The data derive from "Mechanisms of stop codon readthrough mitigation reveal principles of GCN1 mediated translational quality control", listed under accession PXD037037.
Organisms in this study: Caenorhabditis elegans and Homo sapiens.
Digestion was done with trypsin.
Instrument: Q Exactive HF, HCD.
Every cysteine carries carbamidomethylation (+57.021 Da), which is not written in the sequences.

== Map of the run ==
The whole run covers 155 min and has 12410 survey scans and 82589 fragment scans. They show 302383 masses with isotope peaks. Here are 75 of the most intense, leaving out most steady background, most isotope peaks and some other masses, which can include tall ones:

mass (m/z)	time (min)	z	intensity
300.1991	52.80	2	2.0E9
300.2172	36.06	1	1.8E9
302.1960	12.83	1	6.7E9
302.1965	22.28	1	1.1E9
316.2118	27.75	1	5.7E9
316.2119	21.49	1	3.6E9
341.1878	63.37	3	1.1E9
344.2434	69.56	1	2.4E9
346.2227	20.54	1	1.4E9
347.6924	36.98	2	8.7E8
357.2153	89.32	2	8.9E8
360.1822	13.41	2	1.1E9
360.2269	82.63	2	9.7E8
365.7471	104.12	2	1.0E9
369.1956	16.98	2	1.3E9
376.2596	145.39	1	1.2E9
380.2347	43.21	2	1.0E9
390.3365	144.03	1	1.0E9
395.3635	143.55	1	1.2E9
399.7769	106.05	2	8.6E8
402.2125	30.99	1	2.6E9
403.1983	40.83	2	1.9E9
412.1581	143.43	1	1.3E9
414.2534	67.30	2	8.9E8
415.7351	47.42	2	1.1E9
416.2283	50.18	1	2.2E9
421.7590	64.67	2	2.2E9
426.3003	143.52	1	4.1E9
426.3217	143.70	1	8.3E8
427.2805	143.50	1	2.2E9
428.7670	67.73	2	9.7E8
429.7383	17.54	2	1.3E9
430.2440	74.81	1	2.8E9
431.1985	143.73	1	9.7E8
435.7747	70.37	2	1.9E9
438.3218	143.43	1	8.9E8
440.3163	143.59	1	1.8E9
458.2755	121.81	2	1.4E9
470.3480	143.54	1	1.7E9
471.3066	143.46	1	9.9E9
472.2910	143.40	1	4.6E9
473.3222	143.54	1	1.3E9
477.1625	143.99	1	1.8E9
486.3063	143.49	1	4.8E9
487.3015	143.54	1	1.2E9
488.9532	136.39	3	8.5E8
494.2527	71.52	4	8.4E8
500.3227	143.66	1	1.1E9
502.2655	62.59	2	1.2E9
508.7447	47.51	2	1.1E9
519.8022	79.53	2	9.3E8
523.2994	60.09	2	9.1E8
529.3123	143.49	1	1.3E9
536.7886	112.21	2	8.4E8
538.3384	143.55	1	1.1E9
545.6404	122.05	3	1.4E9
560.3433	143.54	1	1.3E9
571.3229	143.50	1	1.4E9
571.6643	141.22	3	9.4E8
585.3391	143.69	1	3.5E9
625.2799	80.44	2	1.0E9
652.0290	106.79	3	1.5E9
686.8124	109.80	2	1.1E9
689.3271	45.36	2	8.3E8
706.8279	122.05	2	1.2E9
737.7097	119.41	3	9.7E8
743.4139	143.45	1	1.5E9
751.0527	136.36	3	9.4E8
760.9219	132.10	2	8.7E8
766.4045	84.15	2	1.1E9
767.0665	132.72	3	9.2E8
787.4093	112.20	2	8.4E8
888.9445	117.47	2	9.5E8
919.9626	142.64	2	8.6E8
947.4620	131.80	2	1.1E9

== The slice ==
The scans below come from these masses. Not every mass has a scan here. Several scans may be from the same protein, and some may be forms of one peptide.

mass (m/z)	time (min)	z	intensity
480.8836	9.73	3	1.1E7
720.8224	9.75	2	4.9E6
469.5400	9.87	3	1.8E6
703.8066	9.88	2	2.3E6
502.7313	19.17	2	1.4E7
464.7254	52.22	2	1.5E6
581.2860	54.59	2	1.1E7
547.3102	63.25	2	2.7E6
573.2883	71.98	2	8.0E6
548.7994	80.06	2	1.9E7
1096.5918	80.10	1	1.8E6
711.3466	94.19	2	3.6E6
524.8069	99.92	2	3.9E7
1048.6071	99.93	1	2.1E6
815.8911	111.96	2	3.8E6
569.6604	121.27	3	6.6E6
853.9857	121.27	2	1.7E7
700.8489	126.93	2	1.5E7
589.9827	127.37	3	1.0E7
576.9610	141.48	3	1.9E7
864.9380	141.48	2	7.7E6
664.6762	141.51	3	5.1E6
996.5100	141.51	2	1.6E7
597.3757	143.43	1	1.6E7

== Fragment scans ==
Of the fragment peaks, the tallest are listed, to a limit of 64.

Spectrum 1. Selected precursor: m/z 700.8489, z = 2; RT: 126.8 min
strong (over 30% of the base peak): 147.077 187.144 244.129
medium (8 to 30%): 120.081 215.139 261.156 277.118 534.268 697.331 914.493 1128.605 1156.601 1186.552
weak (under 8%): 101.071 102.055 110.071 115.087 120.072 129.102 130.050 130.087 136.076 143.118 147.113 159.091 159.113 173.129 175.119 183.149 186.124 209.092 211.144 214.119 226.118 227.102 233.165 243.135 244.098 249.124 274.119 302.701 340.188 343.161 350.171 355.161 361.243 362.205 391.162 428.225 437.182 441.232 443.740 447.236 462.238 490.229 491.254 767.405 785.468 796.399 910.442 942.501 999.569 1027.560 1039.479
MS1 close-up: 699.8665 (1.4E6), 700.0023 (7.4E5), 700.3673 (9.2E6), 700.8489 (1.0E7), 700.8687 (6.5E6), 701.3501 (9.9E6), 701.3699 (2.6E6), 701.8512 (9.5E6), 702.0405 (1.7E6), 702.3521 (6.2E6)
Proposed sequence: TLFENVYSWNK (99%)
Source protein: Carboxypeptidase (ctsa-2, Q94269)
Peak identities: 102.055 = Imm-E, 120.081 = Imm-F, 129.102 = y1-H2O, 130.087 = y1-NH3, 136.076 = Imm-Y, 147.113 = y1, 159.091 = Imm-W, 186.124 = int NV-CO, 187.144 = a2, 214.119 = int NV, 215.139 = b2, 244.129 = y2-NH3, 249.124 = int FE-CO, 261.156 = y2, 274.119 = int SW, 277.118 = int FE, 343.161 = int ENV, 350.171 = int VYS, 362.205 = b3, 391.162 = int FEN, 437.182 = int YSW, 447.236 = y3, 490.229 = int FENV, 491.254 = b4, 534.268 = y4, 697.331 = y5, 796.399 = y6, 910.442 = y7, 1039.479 = y8, 1186.552 = y9

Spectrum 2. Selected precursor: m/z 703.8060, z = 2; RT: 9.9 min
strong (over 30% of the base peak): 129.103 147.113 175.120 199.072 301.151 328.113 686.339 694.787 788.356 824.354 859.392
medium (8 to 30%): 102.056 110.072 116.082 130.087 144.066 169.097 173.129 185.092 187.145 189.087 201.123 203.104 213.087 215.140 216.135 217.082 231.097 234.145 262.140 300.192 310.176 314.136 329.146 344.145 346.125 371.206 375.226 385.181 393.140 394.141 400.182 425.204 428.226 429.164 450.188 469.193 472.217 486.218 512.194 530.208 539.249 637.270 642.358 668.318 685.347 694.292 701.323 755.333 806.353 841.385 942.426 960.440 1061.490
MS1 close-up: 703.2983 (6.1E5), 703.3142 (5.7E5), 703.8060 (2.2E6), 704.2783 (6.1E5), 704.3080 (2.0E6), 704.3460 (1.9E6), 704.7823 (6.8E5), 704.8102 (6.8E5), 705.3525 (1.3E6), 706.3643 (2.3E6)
Proposed sequence: DTETTASGTDGHSK (99%)
Source protein: Transcription initiation factor TFIID subunit 9 (taf-9, O45784)
Peak identities: 102.056 = Imm-E, 110.072 = Imm-H, 129.103 = y1-H2O, 130.087 = y1-NH3, 147.113 = y1, 185.092 = int TT-H2O, 189.087 = a2, 199.072 = b2-H2O, 203.104 = int TT, 213.087 = int TE-H2O, 216.135 = y2-H2O, 217.082 = b2, 231.097 = int TE, 234.145 = y2, 328.113 = b3-H2O, 346.125 = b3, 371.206 = y3, 428.226 = y4, 429.164 = b4-H2O, 530.208 = b5-H2O, 701.323 = y7, 788.356 = y8, 841.385 = y9-H2O, 859.392 = y9, 942.426 = y10-H2O, 960.440 = y10, 1061.490 = y11

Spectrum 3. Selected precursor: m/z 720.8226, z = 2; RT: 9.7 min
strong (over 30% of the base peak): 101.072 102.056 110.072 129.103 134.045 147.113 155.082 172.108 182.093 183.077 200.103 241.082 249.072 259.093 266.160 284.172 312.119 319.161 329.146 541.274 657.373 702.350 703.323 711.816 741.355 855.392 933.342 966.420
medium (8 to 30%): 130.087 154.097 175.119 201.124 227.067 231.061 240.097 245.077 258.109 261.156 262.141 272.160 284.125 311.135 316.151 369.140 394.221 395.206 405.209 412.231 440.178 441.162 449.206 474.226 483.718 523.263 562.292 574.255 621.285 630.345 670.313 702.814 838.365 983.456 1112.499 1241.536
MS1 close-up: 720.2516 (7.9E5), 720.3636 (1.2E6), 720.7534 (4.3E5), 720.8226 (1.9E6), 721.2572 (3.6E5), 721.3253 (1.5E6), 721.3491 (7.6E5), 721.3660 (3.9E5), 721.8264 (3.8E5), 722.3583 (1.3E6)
Proposed sequence: QAEEQNAEEQHK (99%)
Source protein: Si:ch211-1a19.3 (CELE_T20F10.2, O18092)
Peak identities: 101.072 = a1, 102.056 = Imm-E, 110.072 = Imm-H, 129.103 = y1-H2O, 130.087 = y1-NH3, 147.113 = y1, 172.108 = a2, 182.093 = b2-H2O, 183.077 = b2-NH3, 200.103 = b2, 240.097 = int EQ-H2O, 241.082 = int EE-H2O, 258.109 = int EQ, 259.093 = int EE, 266.160 = y2-H2O, 284.172 = y2, 311.135 = b3-H2O, 312.119 = b3-NH3, 329.146 = b3, 394.221 = y3-H2O, 395.206 = y3-NH3, 412.231 = y3, 440.178 = b4-H2O, 441.162 = b4-NH3, 483.718 = y8-NH3++, 523.263 = y4-H2O, 541.274 = y4, 670.313 = y5, 711.816 = p-H2O++, 741.355 = y6, 838.365 = y7-NH3, 855.392 = y7, 966.420 = y8-NH3, 983.456 = y8, 1112.499 = y9, 1241.536 = y10

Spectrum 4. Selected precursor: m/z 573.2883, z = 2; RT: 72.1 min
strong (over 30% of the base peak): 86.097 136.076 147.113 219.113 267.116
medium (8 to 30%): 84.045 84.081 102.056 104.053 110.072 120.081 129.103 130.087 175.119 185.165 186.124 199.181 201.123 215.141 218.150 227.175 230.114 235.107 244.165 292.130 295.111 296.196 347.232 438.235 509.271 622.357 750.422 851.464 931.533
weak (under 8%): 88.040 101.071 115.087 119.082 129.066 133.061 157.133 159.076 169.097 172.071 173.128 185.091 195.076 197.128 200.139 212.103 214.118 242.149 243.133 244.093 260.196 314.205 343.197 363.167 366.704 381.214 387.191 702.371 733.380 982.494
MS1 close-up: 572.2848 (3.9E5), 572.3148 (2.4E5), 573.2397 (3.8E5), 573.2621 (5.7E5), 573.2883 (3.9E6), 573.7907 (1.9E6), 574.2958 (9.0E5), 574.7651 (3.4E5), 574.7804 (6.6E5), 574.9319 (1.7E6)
Proposed sequence: YMTQIAGYAK (99%)
Source protein: Carboxypeptidase (ctsa-2, Q94269)
Peak identities: 84.045 = Imm-Q-NH3, 84.081 = Imm-K-NH3, 86.097 = Imm-L/I, 101.071 = Imm-Q, 104.053 = Imm-M, 129.066 = int AG, 129.103 = y1-H2O, 130.087 = y1-NH3, 136.076 = Imm-Y, 147.113 = y1, 200.139 = y2-H2O, 201.123 = y2-NH3, 212.103 = int TQ-H2O, 218.150 = y2, 230.114 = int TQ, 235.107 = int YA, 242.149 = int QI, 267.116 = a2, 292.130 = int AGY, 295.111 = b2, 343.197 = int TQI, 363.167 = int AGYA, 381.214 = y3, 438.235 = y4, 509.271 = y5, 622.357 = y6, 750.422 = y7, 851.464 = y8

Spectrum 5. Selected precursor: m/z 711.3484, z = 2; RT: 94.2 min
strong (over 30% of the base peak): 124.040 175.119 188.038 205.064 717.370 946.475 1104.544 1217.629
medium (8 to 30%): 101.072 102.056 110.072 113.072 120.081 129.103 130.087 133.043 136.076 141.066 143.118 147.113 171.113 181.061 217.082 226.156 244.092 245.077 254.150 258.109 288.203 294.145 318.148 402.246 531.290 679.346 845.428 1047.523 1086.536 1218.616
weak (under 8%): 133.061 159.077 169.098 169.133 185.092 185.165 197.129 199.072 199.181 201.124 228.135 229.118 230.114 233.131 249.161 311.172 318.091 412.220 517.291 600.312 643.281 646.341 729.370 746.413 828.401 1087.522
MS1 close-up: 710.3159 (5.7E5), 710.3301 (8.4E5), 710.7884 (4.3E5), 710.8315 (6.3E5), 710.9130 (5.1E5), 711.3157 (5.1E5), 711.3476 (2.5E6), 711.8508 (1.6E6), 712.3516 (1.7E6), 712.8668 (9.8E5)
Proposed sequence: GM[+15.9949]LGTTQWENLR (99%)
Source protein: Carboxypeptidase (ctsa-2, Q94269)
Peak identities: 101.072 = Imm-Q, 102.056 = Imm-E, 141.066 = b2-CH4SO, 143.118 = int LG-CO, 159.077 = int GT, 171.113 = int LG, 175.119 = y1, 205.064 = b2, 228.135 = int NL, 230.114 = int TQ, 244.092 = int EN, 254.150 = b3-CH4SO, 288.203 = y2, 311.172 = b4-CH4SO, 318.148 = b3, 402.246 = y3, 412.220 = b5-CH4SO, 531.290 = y4, 600.312 = y10-H2O++, 679.346 = p-CH4SO++, 717.370 = y5, 828.401 = y6-NH3, 845.428 = y6, 946.475 = y7, 1047.523 = y8, 1086.536 = y9-H2O, 1087.522 = y9-NH3, 1104.544 = y9, 1217.629 = y10

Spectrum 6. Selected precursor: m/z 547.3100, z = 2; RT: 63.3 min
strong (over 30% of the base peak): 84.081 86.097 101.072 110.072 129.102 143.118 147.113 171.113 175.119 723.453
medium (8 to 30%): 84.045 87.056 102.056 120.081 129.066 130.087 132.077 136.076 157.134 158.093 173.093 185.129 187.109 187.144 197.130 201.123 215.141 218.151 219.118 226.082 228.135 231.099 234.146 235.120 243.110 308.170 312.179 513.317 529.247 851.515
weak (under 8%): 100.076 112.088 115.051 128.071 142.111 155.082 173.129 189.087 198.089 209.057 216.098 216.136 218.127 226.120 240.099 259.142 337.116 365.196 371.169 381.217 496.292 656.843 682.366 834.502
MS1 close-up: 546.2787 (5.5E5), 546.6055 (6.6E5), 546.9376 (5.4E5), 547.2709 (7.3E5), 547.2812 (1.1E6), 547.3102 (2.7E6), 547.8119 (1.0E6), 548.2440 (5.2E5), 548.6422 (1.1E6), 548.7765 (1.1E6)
Proposed sequence: NQQPLPQIR (65%); alternatively none of these (35%)
Source protein: Transcription initiation factor TFIID subunit 9 (taf-9, O45784), if the peptide is right
Peak identities: 84.045 = Imm-Q-NH3, 86.097 = Imm-L/I, 87.056 = a1, 101.072 = Imm-Q, 112.088 = Imm-R-NH3, 158.093 = y1-NH3, 175.119 = y1, 226.082 = b2-NH3, 243.110 = b2, 371.169 = b3, 496.292 = y4-NH3, 513.317 = y4, 723.453 = y6, 851.515 = y7

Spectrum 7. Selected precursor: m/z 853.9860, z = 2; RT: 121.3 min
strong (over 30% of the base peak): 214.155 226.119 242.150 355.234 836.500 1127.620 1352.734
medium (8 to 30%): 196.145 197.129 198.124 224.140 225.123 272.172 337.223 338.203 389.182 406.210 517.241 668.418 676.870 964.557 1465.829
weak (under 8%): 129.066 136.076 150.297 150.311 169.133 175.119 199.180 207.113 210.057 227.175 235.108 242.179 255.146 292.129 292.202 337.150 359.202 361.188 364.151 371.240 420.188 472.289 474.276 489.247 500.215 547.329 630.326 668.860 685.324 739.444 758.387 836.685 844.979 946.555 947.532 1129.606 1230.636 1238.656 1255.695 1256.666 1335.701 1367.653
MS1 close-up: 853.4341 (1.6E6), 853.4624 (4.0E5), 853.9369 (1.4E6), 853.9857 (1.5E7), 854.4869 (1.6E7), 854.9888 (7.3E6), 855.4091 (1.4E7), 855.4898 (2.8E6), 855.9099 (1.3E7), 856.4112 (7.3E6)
Proposed sequence: QLLPQYQPAPVTVPR (99%)
Source protein: Carboxypeptidase (ctsa-2, Q94269)
Peak identities: 136.076 = Imm-Y, 169.133 = int PV-CO, 175.119 = y1, 197.129 = int PV, 198.124 = int PQ-CO, 199.180 = int LL-CO, 214.155 = a2, 224.140 = b2-H2O, 225.123 = b2-NH3, 226.119 = int PQ, 227.175 = int LL, 242.150 = b2, 255.146 = y2-NH3, 272.172 = y2, 292.129 = int QY, 337.223 = b3-H2O, 355.234 = b3, 371.240 = y3, 389.182 = int PQY, 420.188 = int QYQ, 472.289 = y4, 517.241 = int PQYQ, 676.870 = y12++, 739.444 = y7, 836.500 = y8, 844.979 = p-H2O++, 946.555 = y9-H2O, 947.532 = y9-NH3, 964.557 = y9, 1127.620 = y10, 1238.656 = y11-NH3, 1335.701 = y12-NH3, 1352.734 = y12, 1465.829 = y13

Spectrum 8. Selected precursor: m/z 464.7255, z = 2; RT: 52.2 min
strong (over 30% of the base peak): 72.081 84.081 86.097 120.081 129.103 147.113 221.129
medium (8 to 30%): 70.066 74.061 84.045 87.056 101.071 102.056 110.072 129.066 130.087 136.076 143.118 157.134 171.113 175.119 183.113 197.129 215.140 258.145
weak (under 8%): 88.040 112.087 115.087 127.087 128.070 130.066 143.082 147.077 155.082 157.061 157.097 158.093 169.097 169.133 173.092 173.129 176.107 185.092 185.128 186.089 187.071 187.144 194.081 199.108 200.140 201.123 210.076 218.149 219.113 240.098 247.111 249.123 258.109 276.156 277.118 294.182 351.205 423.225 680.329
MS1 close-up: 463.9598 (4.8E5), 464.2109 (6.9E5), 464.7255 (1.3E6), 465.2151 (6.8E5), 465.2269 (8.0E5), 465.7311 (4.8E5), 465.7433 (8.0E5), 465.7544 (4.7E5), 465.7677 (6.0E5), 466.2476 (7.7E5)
Proposed sequence: TFEQFEK (90%)
Source protein: Carboxylesterase type B domain-containing protein (cest-2.1, G5EDJ7)
Peak identities: 74.061 = a1, 84.045 = Imm-E-H2O, 84.081 = Imm-K-NH3, 101.071 = Imm-Q, 102.056 = Imm-E, 120.081 = Imm-F, 129.103 = y1-H2O, 130.087 = y1-NH3, 147.113 = y1, 221.129 = a2, 249.123 = b2, 258.145 = y2-H2O, 276.156 = y2, 423.225 = y3, 680.329 = y5

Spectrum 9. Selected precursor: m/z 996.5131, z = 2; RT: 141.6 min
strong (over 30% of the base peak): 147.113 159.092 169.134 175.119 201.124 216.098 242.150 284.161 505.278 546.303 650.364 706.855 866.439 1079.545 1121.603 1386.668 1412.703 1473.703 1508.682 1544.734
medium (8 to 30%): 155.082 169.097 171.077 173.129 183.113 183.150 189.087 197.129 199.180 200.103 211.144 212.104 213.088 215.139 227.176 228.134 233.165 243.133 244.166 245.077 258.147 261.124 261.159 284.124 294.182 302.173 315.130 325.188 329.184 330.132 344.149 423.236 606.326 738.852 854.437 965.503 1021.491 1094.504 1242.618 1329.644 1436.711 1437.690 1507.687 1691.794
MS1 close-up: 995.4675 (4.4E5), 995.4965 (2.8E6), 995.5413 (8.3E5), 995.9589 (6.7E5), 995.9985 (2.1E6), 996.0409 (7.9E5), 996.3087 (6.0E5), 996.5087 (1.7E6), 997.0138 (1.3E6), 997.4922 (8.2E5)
Proposed sequence: AQDEVTNLPGLTFTPNFK (90%)
Source protein: Carboxypeptidase (ctsa-2, Q94269)
Peak identities: 147.113 = y1, 200.103 = b2, 294.182 = y2, 315.130 = b3, 505.278 = y4, 606.326 = y5, 854.437 = y7, 1121.603 = y10

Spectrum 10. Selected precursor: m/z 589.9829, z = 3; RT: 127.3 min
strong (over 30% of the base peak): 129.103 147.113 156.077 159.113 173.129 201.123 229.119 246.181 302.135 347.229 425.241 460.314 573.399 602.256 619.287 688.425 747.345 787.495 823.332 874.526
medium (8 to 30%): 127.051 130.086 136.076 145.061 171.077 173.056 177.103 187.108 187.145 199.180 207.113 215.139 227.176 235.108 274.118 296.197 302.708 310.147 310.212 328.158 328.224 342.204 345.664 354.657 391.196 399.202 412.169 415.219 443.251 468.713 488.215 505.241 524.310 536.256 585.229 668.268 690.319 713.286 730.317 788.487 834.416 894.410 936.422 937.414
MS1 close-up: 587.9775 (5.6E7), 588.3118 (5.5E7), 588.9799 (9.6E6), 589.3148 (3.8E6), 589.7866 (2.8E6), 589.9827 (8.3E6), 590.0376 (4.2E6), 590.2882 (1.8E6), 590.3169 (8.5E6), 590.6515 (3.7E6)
Proposed sequence: KFDNNAGFSVDLITVK (99%)
Source protein: Carboxypeptidase (ctsa-2, Q94269)
Peak identities: 129.103 = y1-H2O, 130.086 = y1-NH3, 147.113 = y1, 159.113 = int SV-CO, 173.129 = int TV-CO, 187.108 = int SV, 187.145 = int IT-CO, 199.180 = int LI-CO, 201.123 = int TV, 207.113 = int FS-CO, 215.139 = int IT, 227.176 = int LI, 229.119 = int DL, 235.108 = int FS, 246.181 = y2, 302.135 = int SVD, 310.147 = b5++, 310.212 = int LIT-H2O, 328.224 = int LIT, 342.204 = int DLI, 345.664 = b6++, 347.229 = y3, 391.196 = b3, 415.219 = int SVDL, 443.251 = int DLIT, 460.314 = y4, 488.215 = b4-NH3, 505.241 = b4, 573.399 = y5, 602.256 = b5-NH3, 619.287 = b5, 688.425 = y6, 690.319 = b6, 730.317 = b7-NH3, 747.345 = b7, 787.495 = y7, 874.526 = y8, 894.410 = b8

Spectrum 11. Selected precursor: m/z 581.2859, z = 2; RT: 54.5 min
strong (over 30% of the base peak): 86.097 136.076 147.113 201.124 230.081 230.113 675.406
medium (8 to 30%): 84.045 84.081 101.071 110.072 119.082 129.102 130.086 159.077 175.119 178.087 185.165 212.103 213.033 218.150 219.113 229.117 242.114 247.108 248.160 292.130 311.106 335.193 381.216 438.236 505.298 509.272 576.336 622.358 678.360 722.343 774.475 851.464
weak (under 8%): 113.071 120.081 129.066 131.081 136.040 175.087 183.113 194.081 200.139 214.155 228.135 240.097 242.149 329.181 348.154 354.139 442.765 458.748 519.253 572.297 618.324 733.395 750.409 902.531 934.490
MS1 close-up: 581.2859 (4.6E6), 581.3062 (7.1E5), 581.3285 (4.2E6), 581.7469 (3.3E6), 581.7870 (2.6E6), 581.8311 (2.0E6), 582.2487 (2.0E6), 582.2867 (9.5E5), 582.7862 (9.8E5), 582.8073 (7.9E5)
Against scan 4, this peptide measures about 16.00 Da heavier. The peaks in common include scan 4's y1, y2, y3, y4, y5, y6, y7 and y8. Shifted by that mass: scan 4's b2 to 311.106.
Proposed sequence: YM[+15.9949]TQIAGYAK (99%)
Source protein: Carboxypeptidase (ctsa-2, Q94269)
Peak identities: 84.045 = Imm-Q-NH3, 84.081 = Imm-K-NH3, 86.097 = Imm-L/I, 101.071 = Imm-Q, 129.102 = y1-H2O, 130.086 = y1-NH3, 136.076 = Imm-Y, 147.113 = y1, 200.139 = y2-H2O, 201.124 = y2-NH3, 218.150 = y2, 242.149 = int IAG, 247.108 = b2-CH4SO, 292.130 = int AGY, 311.106 = b2, 348.154 = b3-CH4SO, 381.216 = y3, 438.236 = y4, 509.272 = y5, 622.358 = y6, 733.395 = y7-NH3, 750.409 = y7, 851.464 = y8
Further peaks fit a co-eluting peptide: ASTQVVAGISTK, 2+, precursor 581.33. Ions: 159.077 = b2, 248.160 = y2, 335.193 = y3, 505.298 = y5, 576.336 = y6, 675.406 = y7, 774.475 = y8, 902.531 = y9

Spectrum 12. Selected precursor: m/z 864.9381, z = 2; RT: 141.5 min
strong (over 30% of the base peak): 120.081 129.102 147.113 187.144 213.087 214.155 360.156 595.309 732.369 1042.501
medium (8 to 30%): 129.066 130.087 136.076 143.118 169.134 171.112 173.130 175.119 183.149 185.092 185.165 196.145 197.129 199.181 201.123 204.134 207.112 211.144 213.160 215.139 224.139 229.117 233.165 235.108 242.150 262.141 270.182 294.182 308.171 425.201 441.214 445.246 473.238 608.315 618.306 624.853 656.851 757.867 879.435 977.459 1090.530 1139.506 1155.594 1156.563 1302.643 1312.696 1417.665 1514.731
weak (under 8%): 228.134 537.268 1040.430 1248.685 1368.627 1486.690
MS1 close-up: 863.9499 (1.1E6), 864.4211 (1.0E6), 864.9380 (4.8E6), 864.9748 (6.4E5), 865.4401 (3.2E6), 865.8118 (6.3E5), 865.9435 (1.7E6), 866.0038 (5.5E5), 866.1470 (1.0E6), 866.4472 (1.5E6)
Proposed sequence: TLPDFLYFHGIYDK (99%)
Source protein: Carboxypeptidase (ctsa-2, Q94269)
Peak identities: 120.081 = Imm-F, 129.102 = y1-H2O, 130.087 = y1-NH3, 136.076 = Imm-Y, 143.118 = int GI-CO, 147.113 = y1, 171.112 = int GI, 183.149 = int LP-CO, 185.092 = int PD-CO, 187.144 = a2, 197.129 = b2-H2O, 211.144 = int LP, 213.087 = int PD, 215.139 = b2, 262.141 = y2, 294.182 = b3-H2O, 308.171 = int HGI, 360.156 = int PDF, 425.201 = y3, 473.238 = int LPDF, 595.309 = y5, 732.369 = y6, 757.867 = y12++, 879.435 = y7, 1042.501 = y8, 1155.594 = y9, 1302.643 = y10, 1417.665 = y11, 1514.731 = y12

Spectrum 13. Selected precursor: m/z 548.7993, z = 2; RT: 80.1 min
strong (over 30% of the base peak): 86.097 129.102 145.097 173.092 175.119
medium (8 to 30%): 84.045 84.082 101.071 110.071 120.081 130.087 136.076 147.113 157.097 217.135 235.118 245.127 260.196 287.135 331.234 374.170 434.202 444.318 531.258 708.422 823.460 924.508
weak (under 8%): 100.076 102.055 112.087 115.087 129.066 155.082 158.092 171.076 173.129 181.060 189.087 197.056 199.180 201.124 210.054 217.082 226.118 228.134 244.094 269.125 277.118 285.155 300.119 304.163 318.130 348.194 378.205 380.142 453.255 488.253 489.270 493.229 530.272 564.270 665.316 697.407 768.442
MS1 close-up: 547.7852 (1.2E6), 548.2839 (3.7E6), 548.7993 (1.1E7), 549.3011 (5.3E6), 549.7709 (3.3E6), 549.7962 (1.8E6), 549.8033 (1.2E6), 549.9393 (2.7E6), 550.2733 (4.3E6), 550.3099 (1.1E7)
Proposed sequence: TATDTYLALK (99%)
Source protein: Carboxypeptidase (ctsa-2, Q94269)
Peak identities: 84.082 = Imm-K-NH3, 86.097 = Imm-L/I, 129.102 = y1-H2O, 130.087 = y1-NH3, 136.076 = Imm-Y, 145.097 = a2, 147.113 = y1, 155.082 = b2-H2O, 173.092 = b2, 189.087 = int TD-CO, 217.082 = int TD, 260.196 = y2, 300.119 = int TDT-H2O, 318.130 = int TDT, 331.234 = y3, 348.194 = int YLA, 380.142 = int DTY, 444.318 = y4, 489.270 = y9-H2O++, 493.229 = int DTYL, 708.422 = y6, 823.460 = y7, 924.508 = y8

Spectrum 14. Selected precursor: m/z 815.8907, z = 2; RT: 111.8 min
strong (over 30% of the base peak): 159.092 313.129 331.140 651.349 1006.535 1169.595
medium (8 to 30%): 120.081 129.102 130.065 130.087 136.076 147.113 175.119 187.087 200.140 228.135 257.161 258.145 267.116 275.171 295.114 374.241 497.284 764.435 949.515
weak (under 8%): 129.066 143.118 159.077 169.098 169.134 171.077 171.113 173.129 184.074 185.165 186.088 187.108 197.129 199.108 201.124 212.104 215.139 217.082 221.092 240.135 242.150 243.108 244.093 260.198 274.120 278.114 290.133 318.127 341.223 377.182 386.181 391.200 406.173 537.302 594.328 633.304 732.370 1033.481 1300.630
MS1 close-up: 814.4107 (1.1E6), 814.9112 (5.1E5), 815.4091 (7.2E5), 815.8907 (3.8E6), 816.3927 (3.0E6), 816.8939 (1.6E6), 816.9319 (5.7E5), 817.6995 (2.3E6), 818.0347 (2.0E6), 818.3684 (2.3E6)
Proposed sequence: GSWMYGGQIGGYVQK (99%)
Source protein: Carboxypeptidase (ctsa-2, Q94269)
Peak identities: 129.102 = y1-H2O, 130.087 = y1-NH3, 136.076 = Imm-Y, 143.118 = int IG-CO, 147.113 = y1, 159.092 = Imm-W, 171.113 = int IG, 186.088 = int GQ, 200.140 = int VQ-CO, 221.092 = int YG, 228.135 = int VQ, 242.150 = int QI, 243.108 = int GGQ, 257.161 = y2-H2O, 258.145 = y2-NH3, 267.116 = int MY-CO, 274.120 = int SW, 275.171 = y2, 278.114 = int YGG, 290.133 = int WM-CO, 295.114 = int MY, 313.129 = b3-H2O, 318.127 = int WM, 331.140 = b3, 374.241 = y3, 377.182 = int GGYV, 391.200 = int YVQ, 406.173 = int YGGQ, 537.302 = y4, 594.328 = y5, 651.349 = y6, 764.435 = y7, 949.515 = y9, 1006.535 = y10, 1169.595 = y11, 1300.630 = y12

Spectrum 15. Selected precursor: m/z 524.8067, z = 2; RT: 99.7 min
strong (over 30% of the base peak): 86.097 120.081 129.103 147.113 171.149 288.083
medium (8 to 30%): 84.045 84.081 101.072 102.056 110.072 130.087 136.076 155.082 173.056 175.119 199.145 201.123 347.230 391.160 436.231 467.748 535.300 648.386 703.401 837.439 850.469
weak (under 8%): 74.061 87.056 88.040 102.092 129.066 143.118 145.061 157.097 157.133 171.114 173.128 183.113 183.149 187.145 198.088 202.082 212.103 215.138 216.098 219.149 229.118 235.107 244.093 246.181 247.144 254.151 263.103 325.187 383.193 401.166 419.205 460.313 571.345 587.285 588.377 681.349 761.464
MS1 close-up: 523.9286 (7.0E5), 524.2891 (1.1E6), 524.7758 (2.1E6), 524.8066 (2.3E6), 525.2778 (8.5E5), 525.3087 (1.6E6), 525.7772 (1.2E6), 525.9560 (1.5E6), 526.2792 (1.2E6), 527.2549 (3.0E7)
Proposed sequence: VVFDQLTVK (99%)
Source protein: Carboxypeptidase (ctsa-2, Q94269)
Peak identities: 74.061 = Imm-T, 84.045 = Imm-Q-NH3, 84.081 = Imm-K-NH3, 86.097 = Imm-L/I, 88.040 = Imm-D, 101.072 = Imm-Q, 120.081 = Imm-F, 129.103 = y1-H2O, 130.087 = y1-NH3, 147.113 = y1, 171.149 = a2, 173.128 = int TV-CO, 183.113 = int TV-H2O, 187.145 = int LT-CO, 199.145 = b2, 201.123 = int TV, 215.138 = int LT, 216.098 = int DQ-CO, 219.149 = int VF-CO, 235.107 = int FD-CO, 244.093 = int DQ, 246.181 = y2, 247.144 = int VF, 263.103 = int FD, 347.230 = y3, 391.160 = int FDQ, 460.313 = y4, 571.345 = y5-NH3, 588.377 = y5, 703.401 = y6, 850.469 = y7

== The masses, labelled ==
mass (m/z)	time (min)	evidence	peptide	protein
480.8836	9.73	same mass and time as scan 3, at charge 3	QAEEQNAEEQHK	Si:ch211-1a19.3 (O18092)
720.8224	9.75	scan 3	QAEEQNAEEQHK	Si:ch211-1a19.3 (O18092)
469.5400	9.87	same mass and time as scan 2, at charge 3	DTETTASGTDGHSK	taf-9
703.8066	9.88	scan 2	DTETTASGTDGHSK	taf-9
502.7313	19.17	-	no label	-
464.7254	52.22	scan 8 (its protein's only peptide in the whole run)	TFEQFEK	cest-2.1 (rests on one peptide)
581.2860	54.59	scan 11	YM[+15.9949]TQIAGYAK	ctsa-2
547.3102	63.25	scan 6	NQQPLPQIR (uncertain)	taf-9, if the peptide is right
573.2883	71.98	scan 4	YMTQIAGYAK	ctsa-2
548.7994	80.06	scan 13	TATDTYLALK	ctsa-2
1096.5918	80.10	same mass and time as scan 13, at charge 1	TATDTYLALK	ctsa-2
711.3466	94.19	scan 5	GM[+15.9949]LGTTQWENLR	ctsa-2
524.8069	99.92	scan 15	VVFDQLTVK	ctsa-2
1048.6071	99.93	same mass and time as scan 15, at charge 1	VVFDQLTVK	ctsa-2
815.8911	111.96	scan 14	GSWMYGGQIGGYVQK	ctsa-2
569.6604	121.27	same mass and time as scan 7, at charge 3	QLLPQYQPAPVTVPR	ctsa-2
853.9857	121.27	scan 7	QLLPQYQPAPVTVPR	ctsa-2
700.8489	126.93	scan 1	TLFENVYSWNK	ctsa-2
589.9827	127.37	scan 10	KFDNNAGFSVDLITVK	ctsa-2
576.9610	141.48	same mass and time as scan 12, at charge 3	TLPDFLYFHGIYDK	ctsa-2
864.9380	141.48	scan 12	TLPDFLYFHGIYDK	ctsa-2
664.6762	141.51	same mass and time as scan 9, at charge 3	AQDEVTNLPGLTFTPNFK	ctsa-2
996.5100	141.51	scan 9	AQDEVTNLPGLTFTPNFK	ctsa-2
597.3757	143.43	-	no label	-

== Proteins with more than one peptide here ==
- Scans 1, 4, 5, 7, 9, 10, 11, 12, 13, 14 and 15: 10 peptides of Carboxypeptidase (ctsa-2, Q94269). These scans cover residues 229-240, 651-661, 694-703, 998-1023, 1131-1148, 1601-1609, 1648-1662, 1858-1871 and 2092-2106 of its 2314 residues.